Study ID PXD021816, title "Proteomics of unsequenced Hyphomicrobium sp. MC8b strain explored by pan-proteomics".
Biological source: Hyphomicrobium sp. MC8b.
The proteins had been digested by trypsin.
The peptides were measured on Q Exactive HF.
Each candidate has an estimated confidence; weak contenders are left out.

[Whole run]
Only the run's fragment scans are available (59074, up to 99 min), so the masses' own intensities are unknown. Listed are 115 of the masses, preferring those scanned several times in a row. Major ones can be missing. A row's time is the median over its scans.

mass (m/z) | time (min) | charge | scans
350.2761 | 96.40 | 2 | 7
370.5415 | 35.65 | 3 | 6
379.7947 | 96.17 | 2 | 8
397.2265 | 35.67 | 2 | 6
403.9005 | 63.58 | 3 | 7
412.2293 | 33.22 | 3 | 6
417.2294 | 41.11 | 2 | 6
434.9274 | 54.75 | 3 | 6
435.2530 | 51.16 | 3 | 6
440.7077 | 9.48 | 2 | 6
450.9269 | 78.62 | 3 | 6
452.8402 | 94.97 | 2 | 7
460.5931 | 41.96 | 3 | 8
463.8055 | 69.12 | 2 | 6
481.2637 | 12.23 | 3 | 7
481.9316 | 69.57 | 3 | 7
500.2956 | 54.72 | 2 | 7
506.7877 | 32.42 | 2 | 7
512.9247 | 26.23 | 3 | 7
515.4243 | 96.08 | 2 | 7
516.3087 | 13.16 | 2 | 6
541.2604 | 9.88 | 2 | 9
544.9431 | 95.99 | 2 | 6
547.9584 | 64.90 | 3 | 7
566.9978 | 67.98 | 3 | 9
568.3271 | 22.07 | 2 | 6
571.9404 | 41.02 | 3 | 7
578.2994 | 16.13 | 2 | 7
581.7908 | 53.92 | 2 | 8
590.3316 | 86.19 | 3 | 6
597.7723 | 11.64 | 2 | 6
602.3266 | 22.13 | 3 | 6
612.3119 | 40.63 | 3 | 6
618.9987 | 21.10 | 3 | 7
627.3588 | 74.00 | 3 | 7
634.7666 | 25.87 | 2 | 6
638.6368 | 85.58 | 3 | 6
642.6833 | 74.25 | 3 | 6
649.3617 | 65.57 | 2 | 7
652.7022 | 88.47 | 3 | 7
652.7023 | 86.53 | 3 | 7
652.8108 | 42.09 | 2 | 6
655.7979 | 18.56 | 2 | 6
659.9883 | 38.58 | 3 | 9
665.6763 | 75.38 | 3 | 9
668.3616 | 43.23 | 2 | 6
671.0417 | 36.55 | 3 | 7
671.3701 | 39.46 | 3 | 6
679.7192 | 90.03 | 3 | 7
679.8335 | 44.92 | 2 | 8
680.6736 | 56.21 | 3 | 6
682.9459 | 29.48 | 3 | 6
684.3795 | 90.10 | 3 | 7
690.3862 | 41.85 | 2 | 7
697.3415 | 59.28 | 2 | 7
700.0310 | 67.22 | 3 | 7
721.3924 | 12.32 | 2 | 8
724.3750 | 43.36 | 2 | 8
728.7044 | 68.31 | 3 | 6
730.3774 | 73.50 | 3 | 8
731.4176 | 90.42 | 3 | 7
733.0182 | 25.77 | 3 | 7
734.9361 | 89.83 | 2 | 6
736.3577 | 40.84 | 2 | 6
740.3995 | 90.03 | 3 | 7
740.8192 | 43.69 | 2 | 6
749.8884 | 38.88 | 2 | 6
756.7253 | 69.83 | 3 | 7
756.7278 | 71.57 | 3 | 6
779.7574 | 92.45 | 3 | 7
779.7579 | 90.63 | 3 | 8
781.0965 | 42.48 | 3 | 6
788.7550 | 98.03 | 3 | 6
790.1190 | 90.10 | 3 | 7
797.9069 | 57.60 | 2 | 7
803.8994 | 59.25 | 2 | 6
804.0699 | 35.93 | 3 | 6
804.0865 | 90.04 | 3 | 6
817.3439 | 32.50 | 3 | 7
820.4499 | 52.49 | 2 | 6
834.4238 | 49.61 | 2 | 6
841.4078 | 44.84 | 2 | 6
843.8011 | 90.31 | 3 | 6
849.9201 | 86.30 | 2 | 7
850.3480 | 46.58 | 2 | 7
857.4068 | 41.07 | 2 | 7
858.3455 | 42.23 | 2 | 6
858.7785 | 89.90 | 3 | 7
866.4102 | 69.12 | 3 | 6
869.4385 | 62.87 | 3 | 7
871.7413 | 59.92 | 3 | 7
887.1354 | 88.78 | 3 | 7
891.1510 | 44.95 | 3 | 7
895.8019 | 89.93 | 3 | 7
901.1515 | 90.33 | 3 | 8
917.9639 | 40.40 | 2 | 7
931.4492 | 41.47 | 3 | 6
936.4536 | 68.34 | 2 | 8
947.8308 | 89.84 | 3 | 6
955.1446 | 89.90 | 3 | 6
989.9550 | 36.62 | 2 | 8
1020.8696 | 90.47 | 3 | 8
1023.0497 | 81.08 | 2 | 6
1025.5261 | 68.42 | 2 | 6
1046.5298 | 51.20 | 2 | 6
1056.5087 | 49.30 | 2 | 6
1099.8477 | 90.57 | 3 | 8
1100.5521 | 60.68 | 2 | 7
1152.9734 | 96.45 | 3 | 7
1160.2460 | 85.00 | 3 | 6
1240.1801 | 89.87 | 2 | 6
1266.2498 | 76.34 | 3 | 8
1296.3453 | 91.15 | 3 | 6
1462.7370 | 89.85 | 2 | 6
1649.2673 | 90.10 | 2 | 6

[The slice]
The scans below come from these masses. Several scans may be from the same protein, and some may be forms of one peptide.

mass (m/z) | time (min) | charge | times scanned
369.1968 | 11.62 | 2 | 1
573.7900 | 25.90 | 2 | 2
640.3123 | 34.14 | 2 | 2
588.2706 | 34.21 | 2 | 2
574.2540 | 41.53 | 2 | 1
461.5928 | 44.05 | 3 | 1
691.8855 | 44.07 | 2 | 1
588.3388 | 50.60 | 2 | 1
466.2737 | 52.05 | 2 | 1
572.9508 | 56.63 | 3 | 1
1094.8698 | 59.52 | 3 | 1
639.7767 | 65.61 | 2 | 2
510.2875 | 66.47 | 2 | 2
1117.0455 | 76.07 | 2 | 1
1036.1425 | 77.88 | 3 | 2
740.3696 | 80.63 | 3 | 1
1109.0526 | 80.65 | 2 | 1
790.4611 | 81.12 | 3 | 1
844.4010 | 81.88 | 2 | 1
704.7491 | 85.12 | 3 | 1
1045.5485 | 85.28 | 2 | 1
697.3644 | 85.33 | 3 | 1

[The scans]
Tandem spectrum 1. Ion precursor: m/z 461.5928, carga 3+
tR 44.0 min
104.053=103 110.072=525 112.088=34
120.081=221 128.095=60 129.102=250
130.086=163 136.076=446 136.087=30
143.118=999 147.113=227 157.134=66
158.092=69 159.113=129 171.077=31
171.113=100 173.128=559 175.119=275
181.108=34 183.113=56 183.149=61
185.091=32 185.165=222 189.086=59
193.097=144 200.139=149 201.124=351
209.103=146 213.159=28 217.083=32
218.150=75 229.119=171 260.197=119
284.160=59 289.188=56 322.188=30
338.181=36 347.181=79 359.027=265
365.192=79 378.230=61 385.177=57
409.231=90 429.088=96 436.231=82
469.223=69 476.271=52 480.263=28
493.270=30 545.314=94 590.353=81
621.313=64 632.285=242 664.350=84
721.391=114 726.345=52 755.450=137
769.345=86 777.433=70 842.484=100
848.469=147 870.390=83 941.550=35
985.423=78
Interpretation: GINIHAISTSEIK
Match confidence: firm
Source protein: Aspartokinase (SAMN04488557_3642, A0A1I7NUD3, Hyphomicrobium facile)
Fragment annotation: immonium H = 110.072, y1-H2O = 129.102, y1-NH3 = 130.086, a2 = 143.118, y1 = 147.113, b2 = 171.113, y2 = 260.197, IHA internal = 322.188, NIH internal = 365.192, NIHA internal = 436.231, y4 = 476.271, y9 2+ = 493.270, y6 = 664.350, y7 = 777.433, y8 = 848.469

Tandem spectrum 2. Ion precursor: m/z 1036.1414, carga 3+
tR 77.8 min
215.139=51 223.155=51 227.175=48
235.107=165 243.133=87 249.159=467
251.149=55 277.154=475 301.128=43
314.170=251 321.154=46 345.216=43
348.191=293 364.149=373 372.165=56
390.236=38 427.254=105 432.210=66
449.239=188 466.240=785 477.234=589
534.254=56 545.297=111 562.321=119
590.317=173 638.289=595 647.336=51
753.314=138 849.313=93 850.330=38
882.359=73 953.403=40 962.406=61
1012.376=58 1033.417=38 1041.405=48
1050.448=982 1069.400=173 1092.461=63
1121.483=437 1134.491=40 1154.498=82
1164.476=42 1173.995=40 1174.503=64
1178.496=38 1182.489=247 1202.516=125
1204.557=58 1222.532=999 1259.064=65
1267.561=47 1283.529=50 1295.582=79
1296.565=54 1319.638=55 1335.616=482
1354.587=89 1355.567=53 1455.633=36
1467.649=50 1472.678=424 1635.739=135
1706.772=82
Interpretation: unassigned

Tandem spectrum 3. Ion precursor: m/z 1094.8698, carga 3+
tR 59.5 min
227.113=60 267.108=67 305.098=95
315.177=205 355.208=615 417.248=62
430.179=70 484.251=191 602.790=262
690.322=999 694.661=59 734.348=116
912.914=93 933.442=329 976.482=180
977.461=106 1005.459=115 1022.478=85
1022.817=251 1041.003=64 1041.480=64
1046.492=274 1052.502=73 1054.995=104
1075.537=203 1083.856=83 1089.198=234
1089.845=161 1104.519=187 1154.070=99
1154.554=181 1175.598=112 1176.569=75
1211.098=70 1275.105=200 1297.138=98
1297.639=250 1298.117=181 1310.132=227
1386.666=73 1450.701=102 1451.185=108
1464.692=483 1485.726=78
Interpretation: ASRPYDKDRDGFVMGEGAGVVVLESYEHAK
Match confidence: good
Source protein: a variant or close relative of 3-oxoacyl-[acyl-carrier-protein] synthase 2 (SAMN04488557_3993, A0A1I7NWC0, Hyphomicrobium facile)
Fragment annotation: EH internal = 267.108, b3 = 315.177, y3 = 355.208, y4 = 484.251, b10 2+ = 602.790, b6 = 690.322, y6 = 734.348, b16 2+ = 912.914, b8 = 933.442, y8 = 976.482, b19 2+ = 1005.459, b20-NH3 2+ = 1046.492, b20 2+ = 1054.995, y9 = 1075.537, precursor-NH3 3+ = 1089.198, b21 2+ = 1104.519, b22 2+ = 1154.070, y24 2+ = 1297.138, y24 2+ isotope = 1297.639, b25-NH3 2+ = 1310.132, b27 2+ = 1464.692

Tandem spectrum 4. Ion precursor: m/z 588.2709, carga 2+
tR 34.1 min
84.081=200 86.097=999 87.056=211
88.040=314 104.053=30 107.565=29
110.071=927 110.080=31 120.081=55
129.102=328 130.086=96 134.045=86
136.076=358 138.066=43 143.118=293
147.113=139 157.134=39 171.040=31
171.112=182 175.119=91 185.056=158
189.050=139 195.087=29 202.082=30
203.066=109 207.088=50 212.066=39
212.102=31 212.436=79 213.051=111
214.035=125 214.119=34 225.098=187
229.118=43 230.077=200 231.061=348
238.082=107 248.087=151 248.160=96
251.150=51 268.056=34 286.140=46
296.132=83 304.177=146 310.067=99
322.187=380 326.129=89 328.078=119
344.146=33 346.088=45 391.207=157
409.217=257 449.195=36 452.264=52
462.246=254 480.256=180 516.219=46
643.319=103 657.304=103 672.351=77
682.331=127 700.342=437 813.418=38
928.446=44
Interpretation: ALHSAYGLDND
Match confidence: firm
Source protein: Aspartokinase (SAMN04488557_3642, A0A1I7NUD3, Hyphomicrobium facile)
Fragment annotation: immonium L/I = 86.097, immonium N = 87.056, immonium D = 88.040, immonium H = 110.071, y1 = 134.045, immonium Y = 136.076, GL-CO internal = 143.118, a2 = 157.134, GL internal = 171.112, HS-H2O internal = 207.088, HS internal = 225.098, LD internal = 229.118, y2-H2O = 230.077, y2-NH3 = 231.061, y2 = 248.087, LH internal = 251.150, GLD internal = 286.140, HSA internal = 296.132, b3-H2O = 304.177, b3 = 322.187, y3-NH3 = 346.088, b4-H2O = 391.207, b4 = 409.217, a5 = 452.264, b5-H2O = 462.246, b5 = 480.256, b6 = 643.319, b7-H2O = 682.331, b7 = 700.342, b8 = 813.418, b9 = 928.446

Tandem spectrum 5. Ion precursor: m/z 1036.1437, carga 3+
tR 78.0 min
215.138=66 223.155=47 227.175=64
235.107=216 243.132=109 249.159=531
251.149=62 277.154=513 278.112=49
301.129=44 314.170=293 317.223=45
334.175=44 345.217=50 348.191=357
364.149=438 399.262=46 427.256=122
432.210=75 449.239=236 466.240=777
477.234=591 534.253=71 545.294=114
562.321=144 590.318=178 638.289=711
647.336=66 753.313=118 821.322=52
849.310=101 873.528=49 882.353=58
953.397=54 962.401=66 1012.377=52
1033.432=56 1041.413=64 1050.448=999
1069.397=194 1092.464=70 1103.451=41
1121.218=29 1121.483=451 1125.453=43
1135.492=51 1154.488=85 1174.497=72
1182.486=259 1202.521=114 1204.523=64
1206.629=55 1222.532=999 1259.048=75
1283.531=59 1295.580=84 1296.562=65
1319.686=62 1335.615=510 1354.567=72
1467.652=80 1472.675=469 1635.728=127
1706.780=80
Interpretation: no peptide assigned

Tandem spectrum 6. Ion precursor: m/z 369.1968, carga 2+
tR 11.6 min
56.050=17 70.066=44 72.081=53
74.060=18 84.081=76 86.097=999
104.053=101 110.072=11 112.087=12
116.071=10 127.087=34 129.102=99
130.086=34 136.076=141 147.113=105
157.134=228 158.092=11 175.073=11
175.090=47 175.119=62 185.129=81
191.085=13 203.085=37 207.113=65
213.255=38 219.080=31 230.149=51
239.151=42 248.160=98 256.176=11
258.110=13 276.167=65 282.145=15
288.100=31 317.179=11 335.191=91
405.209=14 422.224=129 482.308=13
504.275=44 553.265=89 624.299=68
Interpretation: LAMSSTK
Match confidence: firm
Source protein: 3-oxoacyl-[acyl-carrier-protein] synthase 2 (SAMN04488557_3993, A0A1I7NWC0, Hyphomicrobium facile)
Fragment annotation: immonium T = 74.060, immonium K-NH3 = 84.081, immonium L/I = 86.097, immonium M = 104.053, y1-H2O = 129.102, y1-NH3 = 130.086, y1 = 147.113, a2 = 157.134, SS internal = 175.073, AM-CO internal = 175.090, b2 = 185.129, MS-CO internal = 191.085, AM internal = 203.085, MS internal = 219.080, y2-H2O = 230.149, y2 = 248.160, y3-H2O = 317.179, y3 = 335.191, y4 = 422.224, y5 = 553.265, y6 = 624.299

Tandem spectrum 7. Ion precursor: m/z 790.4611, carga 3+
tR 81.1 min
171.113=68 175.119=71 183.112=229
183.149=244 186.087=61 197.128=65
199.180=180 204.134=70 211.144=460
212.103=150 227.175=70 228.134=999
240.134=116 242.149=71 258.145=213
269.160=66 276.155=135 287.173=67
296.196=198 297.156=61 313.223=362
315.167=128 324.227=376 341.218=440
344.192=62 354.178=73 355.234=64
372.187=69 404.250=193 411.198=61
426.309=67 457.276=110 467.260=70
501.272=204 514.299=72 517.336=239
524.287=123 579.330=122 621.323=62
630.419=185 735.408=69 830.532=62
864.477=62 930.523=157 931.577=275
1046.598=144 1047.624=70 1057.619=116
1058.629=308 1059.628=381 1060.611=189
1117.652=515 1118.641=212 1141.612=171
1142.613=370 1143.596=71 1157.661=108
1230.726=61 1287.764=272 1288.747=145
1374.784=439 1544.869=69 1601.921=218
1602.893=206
Interpretation: AGVLIGSGIGGLSGIADTSILLKEK
Match confidence: firm
Source protein: 3-oxoacyl-[acyl-carrier-protein] synthase 2 (SAMN04488557_3993, A0A1I7NWC0, Hyphomicrobium facile)
Fragment annotation: IG internal = 171.113, LI-CO internal = 199.180, LI internal = 227.175, b3 = 228.134, GIA internal = 242.149, y2-H2O = 258.145, y2 = 276.155, a4 = 313.223, IGSG internal = 315.167, b4 = 341.218, y3 = 404.250, y4 = 517.336, y5 = 630.419, y7 = 830.532, b11-H2O = 864.477, y8 = 931.577, y9 = 1046.598, b23 2+ = 1047.624, y10 = 1117.652, y11 = 1230.726, y12 = 1287.764, y13 = 1374.784, y15 = 1544.869, y16 = 1601.921

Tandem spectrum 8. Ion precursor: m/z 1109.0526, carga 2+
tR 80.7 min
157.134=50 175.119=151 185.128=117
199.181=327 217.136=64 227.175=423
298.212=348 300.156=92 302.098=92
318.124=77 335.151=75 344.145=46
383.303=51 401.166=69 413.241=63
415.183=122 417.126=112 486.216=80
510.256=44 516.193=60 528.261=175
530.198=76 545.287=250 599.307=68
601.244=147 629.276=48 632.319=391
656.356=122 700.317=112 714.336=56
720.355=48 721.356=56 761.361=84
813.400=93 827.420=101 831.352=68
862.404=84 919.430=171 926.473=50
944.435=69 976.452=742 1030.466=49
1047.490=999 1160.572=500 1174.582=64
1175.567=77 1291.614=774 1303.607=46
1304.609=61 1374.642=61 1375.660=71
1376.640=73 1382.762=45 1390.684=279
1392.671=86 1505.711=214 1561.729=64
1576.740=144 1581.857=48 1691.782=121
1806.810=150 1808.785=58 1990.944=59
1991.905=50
Interpretation: unidentified

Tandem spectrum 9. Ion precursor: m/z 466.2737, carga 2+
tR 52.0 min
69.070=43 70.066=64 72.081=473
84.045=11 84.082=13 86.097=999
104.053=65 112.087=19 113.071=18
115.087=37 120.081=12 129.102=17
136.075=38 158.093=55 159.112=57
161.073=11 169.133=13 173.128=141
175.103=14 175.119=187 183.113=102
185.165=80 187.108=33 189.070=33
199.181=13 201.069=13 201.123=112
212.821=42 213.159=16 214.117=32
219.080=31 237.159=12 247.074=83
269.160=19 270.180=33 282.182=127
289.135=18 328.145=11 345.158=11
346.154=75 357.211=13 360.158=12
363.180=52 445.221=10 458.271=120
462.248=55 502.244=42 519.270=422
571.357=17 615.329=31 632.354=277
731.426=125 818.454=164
Interpretation: ISVIGVGMR
Match confidence: firm
Source protein: Aspartokinase (SAMN04488557_3642, A0A1I7NUD3, Hyphomicrobium facile)
Fragment annotation: immonium V = 72.081, immonium L/I = 86.097, immonium M = 104.053, immonium R-NH3 = 112.087, y1-NH3 = 158.093, SV-CO internal = 159.112, GM-CO internal = 161.073, a2 = 173.128, y1 = 175.119, b2-H2O = 183.113, VI-CO internal = 185.165, SV internal = 187.108, GM internal = 189.070, b2 = 201.123, VI internal = 213.159, GVG internal = 214.117, VIG internal = 270.180, b3-H2O = 282.182, y2-NH3 = 289.135, GVGM internal = 345.158, y3-NH3 = 346.154, SVIG internal = 357.211, y3 = 363.180, y4-NH3 = 445.221, y4 = 462.248, y5-NH3 = 502.244, y5 = 519.270, y6-NH3 = 615.329, y6 = 632.354, y7 = 731.426, y8 = 818.454

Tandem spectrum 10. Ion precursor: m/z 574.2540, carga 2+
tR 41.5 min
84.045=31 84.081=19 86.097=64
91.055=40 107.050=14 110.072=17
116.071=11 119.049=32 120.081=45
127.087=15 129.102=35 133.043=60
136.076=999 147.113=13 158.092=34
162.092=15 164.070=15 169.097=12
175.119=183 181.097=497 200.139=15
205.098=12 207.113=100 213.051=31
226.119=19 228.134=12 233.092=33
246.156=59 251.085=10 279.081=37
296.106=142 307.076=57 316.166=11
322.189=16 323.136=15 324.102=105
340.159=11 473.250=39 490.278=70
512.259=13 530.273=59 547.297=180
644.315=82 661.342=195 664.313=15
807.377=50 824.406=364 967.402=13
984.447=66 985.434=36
Interpretation: YC[Carbamidomethyl]YNGPAFR
Match confidence: firm
Source protein: Histidine--tRNA ligase (SAMN04488557_2583, A0A1I7NLH8, Hyphomicrobium facile)
Fragment annotation: immonium F = 120.081, immonium C(cam) = 133.043, immonium Y = 136.076, y1-NH3 = 158.092, PA internal = 169.097, y1 = 175.119, GPA internal = 226.119, a2 = 296.106, PAF internal = 316.166, y2 = 322.189, b2 = 324.102, NGPA internal = 340.159, y4-NH3 = 473.250, y4 = 490.278, y5-NH3 = 530.273, y5 = 547.297, y6-NH3 = 644.315, y6 = 661.342, y7-NH3 = 807.377, y7 = 824.406, y8-NH3 = 967.402

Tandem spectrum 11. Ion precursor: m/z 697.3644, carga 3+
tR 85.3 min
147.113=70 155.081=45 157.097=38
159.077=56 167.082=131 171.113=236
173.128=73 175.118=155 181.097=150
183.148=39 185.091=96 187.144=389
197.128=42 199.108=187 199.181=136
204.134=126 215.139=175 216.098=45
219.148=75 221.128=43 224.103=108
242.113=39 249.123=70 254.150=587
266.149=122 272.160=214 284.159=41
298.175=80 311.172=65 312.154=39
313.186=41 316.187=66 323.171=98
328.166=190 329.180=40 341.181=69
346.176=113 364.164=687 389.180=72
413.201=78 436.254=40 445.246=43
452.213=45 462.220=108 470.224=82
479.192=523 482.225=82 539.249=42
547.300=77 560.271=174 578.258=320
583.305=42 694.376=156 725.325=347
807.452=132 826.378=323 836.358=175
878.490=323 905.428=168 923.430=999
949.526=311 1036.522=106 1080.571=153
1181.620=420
Interpretation: GTLIGPSVESLLPTFVDC[Carbamidomethyl]GK
Match confidence: firm
Source protein: Formylmethanofuran dehydrogenase subunit C (HYPDE_29913, N0B5Y6, Hyphomicrobium denitrificans)
Fragment annotation: y1 = 147.113, GP internal = 155.081, PS-CO internal = 157.097, b2 = 159.077, PS-H2O internal = 167.082, IG internal = 171.113, PT-H2O internal = 181.097, PS internal = 185.091, TL-CO internal = 187.144, TL-H2O internal = 197.128, PT internal = 199.108, y2 = 204.134, TL internal = 215.139, TF-CO internal = 221.128, GPS-H2O internal = 224.103, GPS internal = 242.113, TF internal = 249.123, b3-H2O = 254.150, PSV-H2O internal = 266.149, b3 = 272.160, PSV internal = 284.159, PTF-H2O internal = 328.166, GPSV internal = 341.181, PTF internal = 346.176, y3 = 364.164, PSVE internal = 413.201, PTFV internal = 445.246, y8 2+ = 462.220, y4 = 479.192, PTFVD internal = 560.271, y5 = 578.258, y6 = 725.325, y7 = 826.378, y8-H2O = 905.428, y8 = 923.430, y9 = 1036.522

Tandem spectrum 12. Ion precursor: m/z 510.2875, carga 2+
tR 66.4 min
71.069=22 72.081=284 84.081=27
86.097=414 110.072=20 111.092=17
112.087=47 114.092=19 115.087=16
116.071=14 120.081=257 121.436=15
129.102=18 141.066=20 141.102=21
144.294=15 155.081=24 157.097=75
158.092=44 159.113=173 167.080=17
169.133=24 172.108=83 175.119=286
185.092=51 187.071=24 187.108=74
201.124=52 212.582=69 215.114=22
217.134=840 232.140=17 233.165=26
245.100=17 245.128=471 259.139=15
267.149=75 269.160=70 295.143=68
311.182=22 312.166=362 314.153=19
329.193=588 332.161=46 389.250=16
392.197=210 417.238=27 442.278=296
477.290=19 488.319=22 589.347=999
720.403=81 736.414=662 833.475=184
Interpretation: VSPFFIPGR
Match confidence: firm
Source protein: 3-oxoacyl-[acyl-carrier-protein] synthase 2 (SAMN04488557_3993, A0A1I7NWC0, Hyphomicrobium facile)
Fragment annotation: immonium V = 72.081, immonium L/I = 86.097, immonium R-NH3 = 112.087, immonium F = 120.081, PG internal = 155.081, SP-CO internal = 157.097, y1-NH3 = 158.092, a2 = 159.113, SP-H2O internal = 167.080, y1 = 175.119, SP internal = 185.092, b2 = 187.108, y2-NH3 = 215.114, PF-CO internal = 217.134, y2 = 232.140, PF internal = 245.128, FF-CO internal = 267.149, FF internal = 295.143, y3-H2O = 311.182, y3-NH3 = 312.166, y3 = 329.193, SPF internal = 332.161, PFF internal = 392.197, y7 2+ = 417.238, y4 = 442.278, y5 = 589.347, y6 = 736.414, y7 = 833.475

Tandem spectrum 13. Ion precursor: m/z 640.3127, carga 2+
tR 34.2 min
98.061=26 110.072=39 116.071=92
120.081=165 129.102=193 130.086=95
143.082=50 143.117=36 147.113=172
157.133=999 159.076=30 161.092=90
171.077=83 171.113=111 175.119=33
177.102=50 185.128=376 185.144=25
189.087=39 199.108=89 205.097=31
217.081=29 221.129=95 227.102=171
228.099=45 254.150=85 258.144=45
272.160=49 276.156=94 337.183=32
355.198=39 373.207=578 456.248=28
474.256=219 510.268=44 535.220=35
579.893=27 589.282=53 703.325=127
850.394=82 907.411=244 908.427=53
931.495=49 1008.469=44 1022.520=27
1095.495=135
Interpretation: ALSTGFNDTPT[Formyl]K
Match confidence: good
Source protein: a variant or close relative of 3-oxoacyl-[acyl-carrier-protein] synthase 2 (SAMN04488557_3993, A0A1I7NWC0, Hyphomicrobium facile)
Fragment annotation: immonium F = 120.081, y1-H2O = 129.102, y1-NH3 = 130.086, y1 = 147.113, a2 = 157.133, TG internal = 159.076, ST-CO internal = 161.092, ST-H2O internal = 171.077, TP-CO internal = 171.113, GF-CO internal = 177.102, b2 = 185.128, ST internal = 189.087, TP internal = 199.108, GF internal = 205.097, DT internal = 217.081, PT[Formyl] internal = 227.102, b3-H2O = 254.150, y2-H2O = 258.144, b3 = 272.160, y2 = 276.156, b4-H2O = 355.198, b4 = 373.207, y4-H2O = 456.248, y4 = 474.256, y5 = 589.282, y6 = 703.325, y7 = 850.394, b9 = 907.411, y9 = 1008.469, y10 = 1095.495

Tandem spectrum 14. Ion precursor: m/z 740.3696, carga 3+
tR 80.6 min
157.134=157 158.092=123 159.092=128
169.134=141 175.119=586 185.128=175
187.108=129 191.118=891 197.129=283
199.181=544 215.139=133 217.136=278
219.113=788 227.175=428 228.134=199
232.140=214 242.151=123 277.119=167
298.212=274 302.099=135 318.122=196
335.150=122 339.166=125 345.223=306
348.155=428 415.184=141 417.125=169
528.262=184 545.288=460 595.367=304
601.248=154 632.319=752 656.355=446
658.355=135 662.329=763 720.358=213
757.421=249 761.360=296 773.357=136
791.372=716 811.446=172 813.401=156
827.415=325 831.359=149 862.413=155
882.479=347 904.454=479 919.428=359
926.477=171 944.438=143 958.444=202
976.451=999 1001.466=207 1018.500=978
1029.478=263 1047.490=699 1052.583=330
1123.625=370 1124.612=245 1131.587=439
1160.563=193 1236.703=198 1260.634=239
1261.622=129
Interpretation: IIALDDADVM[Oxidation]VAGGTESPIC[Carbamidomethyl]R
Match confidence: good
Source protein: 3-oxoacyl-[acyl-carrier-protein] synthase 2 (SAMN04488557_3993, A0A1I7NWC0, Hyphomicrobium facile)
Fragment annotation: y1-NH3 = 158.092, y1 = 175.119, a2 = 199.181, b2 = 227.175, VAG internal = 228.134, b3 = 298.212, DDA internal = 302.099, y2-NH3 = 318.122, y2 = 335.150, ALDD internal = 415.184, DDAD internal = 417.125, y4-NH3 = 528.262, y4 = 545.288, y5 = 632.319, y6 = 761.360, b8 = 827.415, y7 = 862.413, y8 = 919.428, b9 = 926.477, y9-H2O = 958.444, y9 = 976.451, y10-H2O = 1029.478, y10 = 1047.490

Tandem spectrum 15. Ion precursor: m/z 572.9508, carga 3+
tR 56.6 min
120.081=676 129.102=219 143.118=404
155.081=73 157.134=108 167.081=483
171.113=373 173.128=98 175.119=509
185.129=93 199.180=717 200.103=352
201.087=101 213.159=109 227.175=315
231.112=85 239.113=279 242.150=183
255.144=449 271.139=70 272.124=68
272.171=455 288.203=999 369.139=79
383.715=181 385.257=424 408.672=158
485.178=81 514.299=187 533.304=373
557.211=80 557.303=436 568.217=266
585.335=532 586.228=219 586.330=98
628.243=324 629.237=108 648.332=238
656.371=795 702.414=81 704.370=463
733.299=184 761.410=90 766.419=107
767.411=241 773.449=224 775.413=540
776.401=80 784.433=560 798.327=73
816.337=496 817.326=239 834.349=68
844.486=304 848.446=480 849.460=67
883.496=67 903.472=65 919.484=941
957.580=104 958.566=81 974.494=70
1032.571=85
Interpretation: HTDMTFTVQAAELPR
Match confidence: firm
Source protein: a variant or close relative of Aspartokinase (SAMN04488557_3642, A0A1I7NUD3, Hyphomicrobium facile)
Fragment annotation: immonium F = 120.081, y1 = 175.119, QA internal = 200.103, AE internal = 201.087, b2 = 239.113, y2-NH3 = 255.144, QAA internal = 271.139, AAE internal = 272.124, y2 = 272.171, y7-H2O 2+ = 383.715, y3 = 385.257, b7-H2O 2+ = 408.672, b4 = 485.178, y4 = 514.299, y10-H2O 2+ = 557.303, b5-H2O = 568.217, y5 = 585.335, b5 = 586.228, y6 = 656.371, b6 = 733.299, y7-H2O = 766.419, y7-NH3 = 767.411, y7 = 784.433, b7-H2O = 816.337, b7 = 834.349, y8 = 883.496

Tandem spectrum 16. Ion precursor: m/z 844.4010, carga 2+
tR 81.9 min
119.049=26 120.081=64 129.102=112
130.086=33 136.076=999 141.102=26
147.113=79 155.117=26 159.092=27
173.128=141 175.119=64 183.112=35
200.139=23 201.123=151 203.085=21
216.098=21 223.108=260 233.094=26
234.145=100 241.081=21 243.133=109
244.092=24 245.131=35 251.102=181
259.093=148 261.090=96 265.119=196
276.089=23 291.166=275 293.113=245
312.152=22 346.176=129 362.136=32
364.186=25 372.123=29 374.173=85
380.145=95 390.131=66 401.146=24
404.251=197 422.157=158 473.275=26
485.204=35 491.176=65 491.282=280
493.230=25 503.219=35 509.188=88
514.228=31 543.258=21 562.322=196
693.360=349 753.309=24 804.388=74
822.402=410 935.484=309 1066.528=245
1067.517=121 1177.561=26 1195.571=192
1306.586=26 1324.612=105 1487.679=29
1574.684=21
Interpretation: ISYEEMLEMASLGSK
Match confidence: firm
Source protein: Aspartokinase (SAMN04488557_3642, A0A1I7NUD3, Hyphomicrobium facile)
Fragment annotation: y1-H2O = 129.102, y1-NH3 = 130.086, immonium Y = 136.076, y1 = 147.113, a2 = 173.128, b2-H2O = 183.112, b2 = 201.123, MA internal = 203.085, SY-CO internal = 223.108, EM-CO internal = 233.094, y2 = 234.145, EE-H2O internal = 241.081, LE internal = 243.133, ML internal = 245.131, SY internal = 251.102, EE internal = 259.093, EM internal = 261.090, YE-CO internal = 265.119, y3 = 291.166, YE internal = 293.113, b3-H2O = 346.176, SYE-H2O internal = 362.136, b3 = 364.186, EEM-H2O internal = 372.123, EML internal = 374.173, SYE internal = 380.145, EEM internal = 390.131, y4 = 404.251, YEE internal = 422.157, y5-H2O = 473.275, y5 = 491.282, b4 = 493.230, EEML internal = 503.219, SYEE internal = 509.188, y6 = 562.322, y7 = 693.360, b6 = 753.309, y8-H2O = 804.388, y8 = 822.402, y9 = 935.484, y10 = 1066.528, y11-H2O = 1177.561, y11 = 1195.571, y12 = 1324.612, y13 = 1487.679

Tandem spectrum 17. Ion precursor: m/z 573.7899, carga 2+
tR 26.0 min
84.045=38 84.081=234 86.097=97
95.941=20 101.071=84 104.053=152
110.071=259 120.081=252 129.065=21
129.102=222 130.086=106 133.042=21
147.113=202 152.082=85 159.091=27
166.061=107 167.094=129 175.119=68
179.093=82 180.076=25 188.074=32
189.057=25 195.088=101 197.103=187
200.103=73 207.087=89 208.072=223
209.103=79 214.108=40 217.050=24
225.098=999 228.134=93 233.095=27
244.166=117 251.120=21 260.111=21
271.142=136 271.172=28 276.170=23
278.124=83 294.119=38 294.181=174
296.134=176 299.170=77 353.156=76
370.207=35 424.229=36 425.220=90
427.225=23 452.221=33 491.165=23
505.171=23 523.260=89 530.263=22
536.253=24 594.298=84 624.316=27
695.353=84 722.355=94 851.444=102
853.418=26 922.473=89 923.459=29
Interpretation: SHAGVAAQMFK
Match confidence: firm
Source protein: Aspartokinase (SAMN04488557_3642, A0A1I7NUD3, Hyphomicrobium facile)
Fragment annotation: immonium Q-NH3 = 84.045, immonium K-NH3 = 84.081, immonium Q = 101.071, immonium M = 104.053, immonium H = 110.071, immonium F = 120.081, AG internal = 129.065, y1-H2O = 129.102, y1-NH3 = 130.086, y1 = 147.113, a2 = 197.103, AQ internal = 200.103, b2-H2O = 207.087, HA internal = 209.103, b2 = 225.098, AGV internal = 228.134, AAQ internal = 271.142, y2-H2O = 276.170, b3-H2O = 278.124, y2 = 294.181, b3 = 296.134, AGVA internal = 299.170, b4 = 353.156, VAAQ internal = 370.207, a5 = 424.229, y3 = 425.220, b5 = 452.221, b6 = 523.260, y4-NH3 = 536.253, b7 = 594.298, y5 = 624.316, y6 = 695.353, b8 = 722.355, y8 = 851.444, y9 = 922.473

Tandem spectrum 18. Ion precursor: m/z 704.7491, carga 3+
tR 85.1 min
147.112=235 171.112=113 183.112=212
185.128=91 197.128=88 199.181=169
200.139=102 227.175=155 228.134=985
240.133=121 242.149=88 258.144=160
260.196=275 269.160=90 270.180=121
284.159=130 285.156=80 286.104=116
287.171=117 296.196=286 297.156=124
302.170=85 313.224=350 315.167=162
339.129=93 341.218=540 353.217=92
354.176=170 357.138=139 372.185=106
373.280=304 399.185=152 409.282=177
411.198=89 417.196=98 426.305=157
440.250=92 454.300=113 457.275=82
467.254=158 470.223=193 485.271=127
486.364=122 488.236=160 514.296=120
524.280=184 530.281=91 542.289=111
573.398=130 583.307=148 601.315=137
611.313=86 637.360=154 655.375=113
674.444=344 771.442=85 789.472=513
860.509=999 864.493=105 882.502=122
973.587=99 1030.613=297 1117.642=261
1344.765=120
Relative to scan 7, the neutral mass is about 257.14 Da lighter. The peaks in common include scan 7's b3 and b4. Moved by the same mass: that scan's y3 to 147.112 (y1 here), y4 to 260.196 (y2 here), y5 to 373.280 (y3 here), y7 to 573.398 (y5 here), y8 to 674.444 (y6 here).
Interpretation: AGVLIGSGIGGLSGIADTSILLK
Match confidence: firm
Source protein: 3-oxoacyl-[acyl-carrier-protein] synthase 2 (SAMN04488557_3993, A0A1I7NWC0, Hyphomicrobium facile)
Fragment annotation: y1 = 147.112, IG internal = 171.112, IA internal = 185.128, LI-CO internal = 199.181, a3 = 200.139, LI internal = 227.175, b3 = 228.134, IGS-H2O internal = 240.133, GIA internal = 242.149, IGS internal = 258.144, y2 = 260.196, GVL internal = 270.180, TSI-H2O internal = 284.159, GIGG internal = 285.156, TSI internal = 302.170, a4 = 313.224, IGSG internal = 315.167, b4 = 341.218, y3 = 373.280, DTSI internal = 417.196, a5 = 426.305, b5 = 454.300, y4 = 486.364, y5 = 573.398, b8-H2O = 637.360, b8 = 655.375, y6 = 674.444, y7 = 789.472, y8 = 860.509, b11-H2O = 864.493, b11 = 882.502, y9 = 973.587, y10 = 1030.613, y11 = 1117.642, y14 = 1344.765

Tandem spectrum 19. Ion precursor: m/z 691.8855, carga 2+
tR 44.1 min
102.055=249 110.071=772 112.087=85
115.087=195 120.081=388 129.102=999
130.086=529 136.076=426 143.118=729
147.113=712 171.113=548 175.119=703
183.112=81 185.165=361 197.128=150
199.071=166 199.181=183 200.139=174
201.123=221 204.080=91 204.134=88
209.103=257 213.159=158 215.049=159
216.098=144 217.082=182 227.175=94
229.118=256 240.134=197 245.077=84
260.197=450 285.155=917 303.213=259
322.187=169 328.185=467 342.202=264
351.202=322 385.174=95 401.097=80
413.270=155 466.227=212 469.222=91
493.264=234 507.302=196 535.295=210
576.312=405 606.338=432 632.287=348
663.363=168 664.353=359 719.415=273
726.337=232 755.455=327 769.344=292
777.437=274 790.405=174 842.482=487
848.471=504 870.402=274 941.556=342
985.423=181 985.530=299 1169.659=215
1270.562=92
Same neutral mass as scan 1, at another charge and at about the same time. The peaks in common include that scan's b2, y1, y2, y6, y7, y8 and y9 2+.
Interpretation: GINIHAISTSEIK
Match confidence: firm
Source protein: Aspartokinase (SAMN04488557_3642, A0A1I7NUD3, Hyphomicrobium facile)
Fragment annotation: immonium E = 102.055, immonium H = 110.071, y1-H2O = 129.102, y1-NH3 = 130.086, a2 = 143.118, y1 = 147.113, b2 = 171.113, IS-H2O internal = 183.112, SE-H2O internal = 199.071, IS internal = 201.123, HA internal = 209.103, SE internal = 217.082, y2 = 260.197, b3 = 285.155, IHA internal = 322.187, b7-H2O 2+ = 351.202, y9 2+ = 493.264, a5 = 507.302, b5 = 535.295, b6 = 606.338, y12 2+ = 663.363, y6 = 664.353, b7 = 719.415, y7 = 777.437, y8 = 848.471, y9 = 985.530

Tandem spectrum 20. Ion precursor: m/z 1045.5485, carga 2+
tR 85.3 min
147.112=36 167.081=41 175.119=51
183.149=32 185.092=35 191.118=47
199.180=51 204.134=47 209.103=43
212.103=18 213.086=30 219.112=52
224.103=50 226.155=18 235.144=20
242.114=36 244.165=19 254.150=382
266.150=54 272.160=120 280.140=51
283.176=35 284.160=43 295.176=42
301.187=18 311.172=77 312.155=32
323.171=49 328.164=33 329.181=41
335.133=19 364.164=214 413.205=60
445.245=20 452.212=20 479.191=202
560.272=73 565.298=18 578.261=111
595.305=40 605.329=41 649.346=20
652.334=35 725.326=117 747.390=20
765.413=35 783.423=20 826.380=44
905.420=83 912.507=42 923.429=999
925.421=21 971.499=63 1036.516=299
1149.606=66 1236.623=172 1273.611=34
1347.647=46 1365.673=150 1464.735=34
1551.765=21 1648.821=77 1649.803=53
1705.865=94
The same neutral mass as scan 11, in a different charge state and at about the same time. The peaks in common include scan 11's y2, y3, y4, y5, y6, y7, y8 and y9.
Interpretation: GTLIGPSVESLLPTFVDC[Carbamidomethyl]GK
Match confidence: firm
Source protein: Formylmethanofuran dehydrogenase subunit C (HYPDE_29913, N0B5Y6, Hyphomicrobium denitrificans)
Fragment annotation: y1 = 147.112, PS-H2O internal = 167.081, PS internal = 185.092, y2 = 204.134, GPS-H2O internal = 224.103, GPS internal = 242.114, a3 = 244.165, b3-H2O = 254.150, PSV-H2O internal = 266.150, b3 = 272.160, PSV internal = 284.160, y3 = 364.164, PSVE internal = 413.205, PTFV internal = 445.245, y4 = 479.191, PTFVD internal = 560.272, y5 = 578.261, y6 = 725.326, y7 = 826.380, y8-H2O = 905.420, y8 = 923.429, y9 = 1036.516, y10 = 1149.606, y11 = 1236.623, y12-H2O = 1347.647, y12 = 1365.673, y13 = 1464.735, y14 = 1551.765, y15 = 1648.821, y16 = 1705.865

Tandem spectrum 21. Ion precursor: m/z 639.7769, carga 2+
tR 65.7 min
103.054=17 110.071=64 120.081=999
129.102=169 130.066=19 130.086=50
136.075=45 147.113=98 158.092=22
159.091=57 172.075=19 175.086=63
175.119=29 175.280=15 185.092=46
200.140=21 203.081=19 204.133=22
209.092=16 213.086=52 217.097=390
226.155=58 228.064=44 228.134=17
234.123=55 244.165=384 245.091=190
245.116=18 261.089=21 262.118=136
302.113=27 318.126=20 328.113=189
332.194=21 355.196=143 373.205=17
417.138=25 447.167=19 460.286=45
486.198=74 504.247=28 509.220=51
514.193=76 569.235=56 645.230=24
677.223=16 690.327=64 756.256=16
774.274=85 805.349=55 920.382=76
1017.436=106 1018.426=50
Interpretation: FNPDDWMEPK
Match confidence: firm
Source protein: 3-oxoacyl-[acyl-carrier-protein] synthase 2 (SAMN04488557_3993, A0A1I7NWC0, Hyphomicrobium facile)
Fragment annotation: immonium F = 120.081, y1-H2O = 129.102, y1-NH3 = 130.086, y1 = 147.113, immonium W = 159.091, PD-CO internal = 185.092, PD internal = 213.086, y2-H2O = 226.155, a2 = 234.123, y2 = 244.165, b2-NH3 = 245.091, ME internal = 261.089, b2 = 262.118, DW internal = 302.113, WM internal = 318.126, PDD internal = 328.113, y3-H2O = 355.196, y3 = 373.205, DDW internal = 417.138, WME internal = 447.167, y4 = 504.247, y8 2+ = 509.220, PDDW internal = 514.193, PDDWM internal = 645.230, y5 = 690.327, PDDWME internal = 774.274, y6 = 805.349, y7 = 920.382, y8 = 1017.436

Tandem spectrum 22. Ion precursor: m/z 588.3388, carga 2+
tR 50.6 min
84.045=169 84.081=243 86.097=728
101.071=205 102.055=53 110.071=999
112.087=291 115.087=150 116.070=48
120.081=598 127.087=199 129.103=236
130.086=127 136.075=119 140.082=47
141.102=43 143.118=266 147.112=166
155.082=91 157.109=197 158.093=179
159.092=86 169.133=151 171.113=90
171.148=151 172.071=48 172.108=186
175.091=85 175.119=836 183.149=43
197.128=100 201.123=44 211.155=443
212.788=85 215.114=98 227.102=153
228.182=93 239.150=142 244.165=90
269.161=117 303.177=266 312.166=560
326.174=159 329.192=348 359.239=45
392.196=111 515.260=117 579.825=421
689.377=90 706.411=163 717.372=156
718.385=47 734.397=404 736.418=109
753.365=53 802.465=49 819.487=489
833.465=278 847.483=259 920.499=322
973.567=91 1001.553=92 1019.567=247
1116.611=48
Relative to scan 12, the neutral mass is about 156.10 Da heavier. Recurring here: scan 12's y1, y3, y6 and y7.
Interpretation: RVSPFFIPGR
Match confidence: firm
Source protein: 3-oxoacyl-[acyl-carrier-protein] synthase 2 (SAMN04488557_3993, A0A1I7NWC0, Hyphomicrobium facile)
Fragment annotation: immonium L/I = 86.097, immonium R-NH3 = 112.087, immonium F = 120.081, PG-CO internal = 127.087, PG internal = 155.082, y1-H2O = 157.109, y1-NH3 = 158.093, y1 = 175.119, y2-NH3 = 215.114, a2 = 228.182, b2-NH3 = 239.150, y3-NH3 = 312.166, y3 = 329.192, PFF internal = 392.196, precursor-NH3 2+ = 579.825, b6-NH3 = 717.372, b6 = 734.397, y6 = 736.418, a7 = 819.487, y7 = 833.465, b7 = 847.483, y8 = 920.499, a9 = 973.567, b9 = 1001.553, y9 = 1019.567

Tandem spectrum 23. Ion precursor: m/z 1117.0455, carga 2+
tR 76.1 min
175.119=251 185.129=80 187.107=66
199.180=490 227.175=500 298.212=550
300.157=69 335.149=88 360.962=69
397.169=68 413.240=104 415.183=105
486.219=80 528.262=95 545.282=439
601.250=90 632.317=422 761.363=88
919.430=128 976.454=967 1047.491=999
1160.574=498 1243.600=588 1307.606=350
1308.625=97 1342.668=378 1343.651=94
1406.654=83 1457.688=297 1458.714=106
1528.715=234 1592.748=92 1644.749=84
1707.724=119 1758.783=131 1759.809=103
Interpretation: none found

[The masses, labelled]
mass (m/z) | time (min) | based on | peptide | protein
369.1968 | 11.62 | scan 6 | LAMSSTK | 3-oxoacyl-[acyl-carrier-protein] synthase 2 (A0A1I7NWC0)
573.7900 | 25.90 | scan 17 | SHAGVAAQMFK | Aspartokinase (A0A1I7NUD3)
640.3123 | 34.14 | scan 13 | ALSTGFNDTPT[Formyl]K | a variant or close relative of 3-oxoacyl-[acyl-carrier-protein] synthase 2 (A0A1I7NWC0)
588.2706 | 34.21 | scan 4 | ALHSAYGLDND | Aspartokinase (A0A1I7NUD3)
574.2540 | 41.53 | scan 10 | YC[Carbamidomethyl]YNGPAFR | Histidine--tRNA ligase (A0A1I7NLH8)
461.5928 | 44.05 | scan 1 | GINIHAISTSEIK | Aspartokinase (A0A1I7NUD3)
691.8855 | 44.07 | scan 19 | GINIHAISTSEIK | Aspartokinase (A0A1I7NUD3)
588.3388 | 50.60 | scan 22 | RVSPFFIPGR | 3-oxoacyl-[acyl-carrier-protein] synthase 2 (A0A1I7NWC0)
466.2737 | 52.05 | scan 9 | ISVIGVGMR | Aspartokinase (A0A1I7NUD3)
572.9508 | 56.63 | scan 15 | HTDMTFTVQAAELPR | a variant or close relative of Aspartokinase (A0A1I7NUD3)
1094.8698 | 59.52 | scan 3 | ASRPYDKDRDGFVMGEGAGVVVLESYEHAK | a variant or close relative of 3-oxoacyl-[acyl-carrier-protein] synthase 2 (A0A1I7NWC0)
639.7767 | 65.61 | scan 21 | FNPDDWMEPK | 3-oxoacyl-[acyl-carrier-protein] synthase 2 (A0A1I7NWC0)
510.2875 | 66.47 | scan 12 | VSPFFIPGR | 3-oxoacyl-[acyl-carrier-protein] synthase 2 (A0A1I7NWC0)
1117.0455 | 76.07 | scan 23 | unknown | -
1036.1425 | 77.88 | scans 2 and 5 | unknown | -
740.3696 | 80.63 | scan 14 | IIALDDADVM[Oxidation]VAGGTESPIC[Carbamidomethyl]R | 3-oxoacyl-[acyl-carrier-protein] synthase 2 (A0A1I7NWC0)
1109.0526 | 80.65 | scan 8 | unknown | -
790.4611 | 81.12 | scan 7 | AGVLIGSGIGGLSGIADTSILLKEK | 3-oxoacyl-[acyl-carrier-protein] synthase 2 (A0A1I7NWC0)
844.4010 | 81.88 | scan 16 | ISYEEMLEMASLGSK | Aspartokinase (A0A1I7NUD3)
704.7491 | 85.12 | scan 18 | AGVLIGSGIGGLSGIADTSILLK | 3-oxoacyl-[acyl-carrier-protein] synthase 2 (A0A1I7NWC0)
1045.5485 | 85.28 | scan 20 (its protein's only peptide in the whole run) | GTLIGPSVESLLPTFVDC[Carbamidomethyl]GK | Formylmethanofuran dehydrogenase subunit C (N0B5Y6) (rests on one peptide)
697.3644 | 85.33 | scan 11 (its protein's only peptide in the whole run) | GTLIGPSVESLLPTFVDC[Carbamidomethyl]GK | Formylmethanofuran dehydrogenase subunit C (N0B5Y6) (rests on one peptide)

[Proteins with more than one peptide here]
- Scans 1, 4, 9, 15, 16, 17 and 19: 6 peptides of Aspartokinase (SAMN04488557_3642, A0A1I7NUD3, Hyphomicrobium facile) or of its close relatives.
- Scans 3, 6, 7, 12, 13, 14, 18, 21 and 22: 9 peptides of 3-oxoacyl-[acyl-carrier-protein] synthase 2 (SAMN04488557_3993, A0A1I7NWC0, Hyphomicrobium facile) or of its close relatives.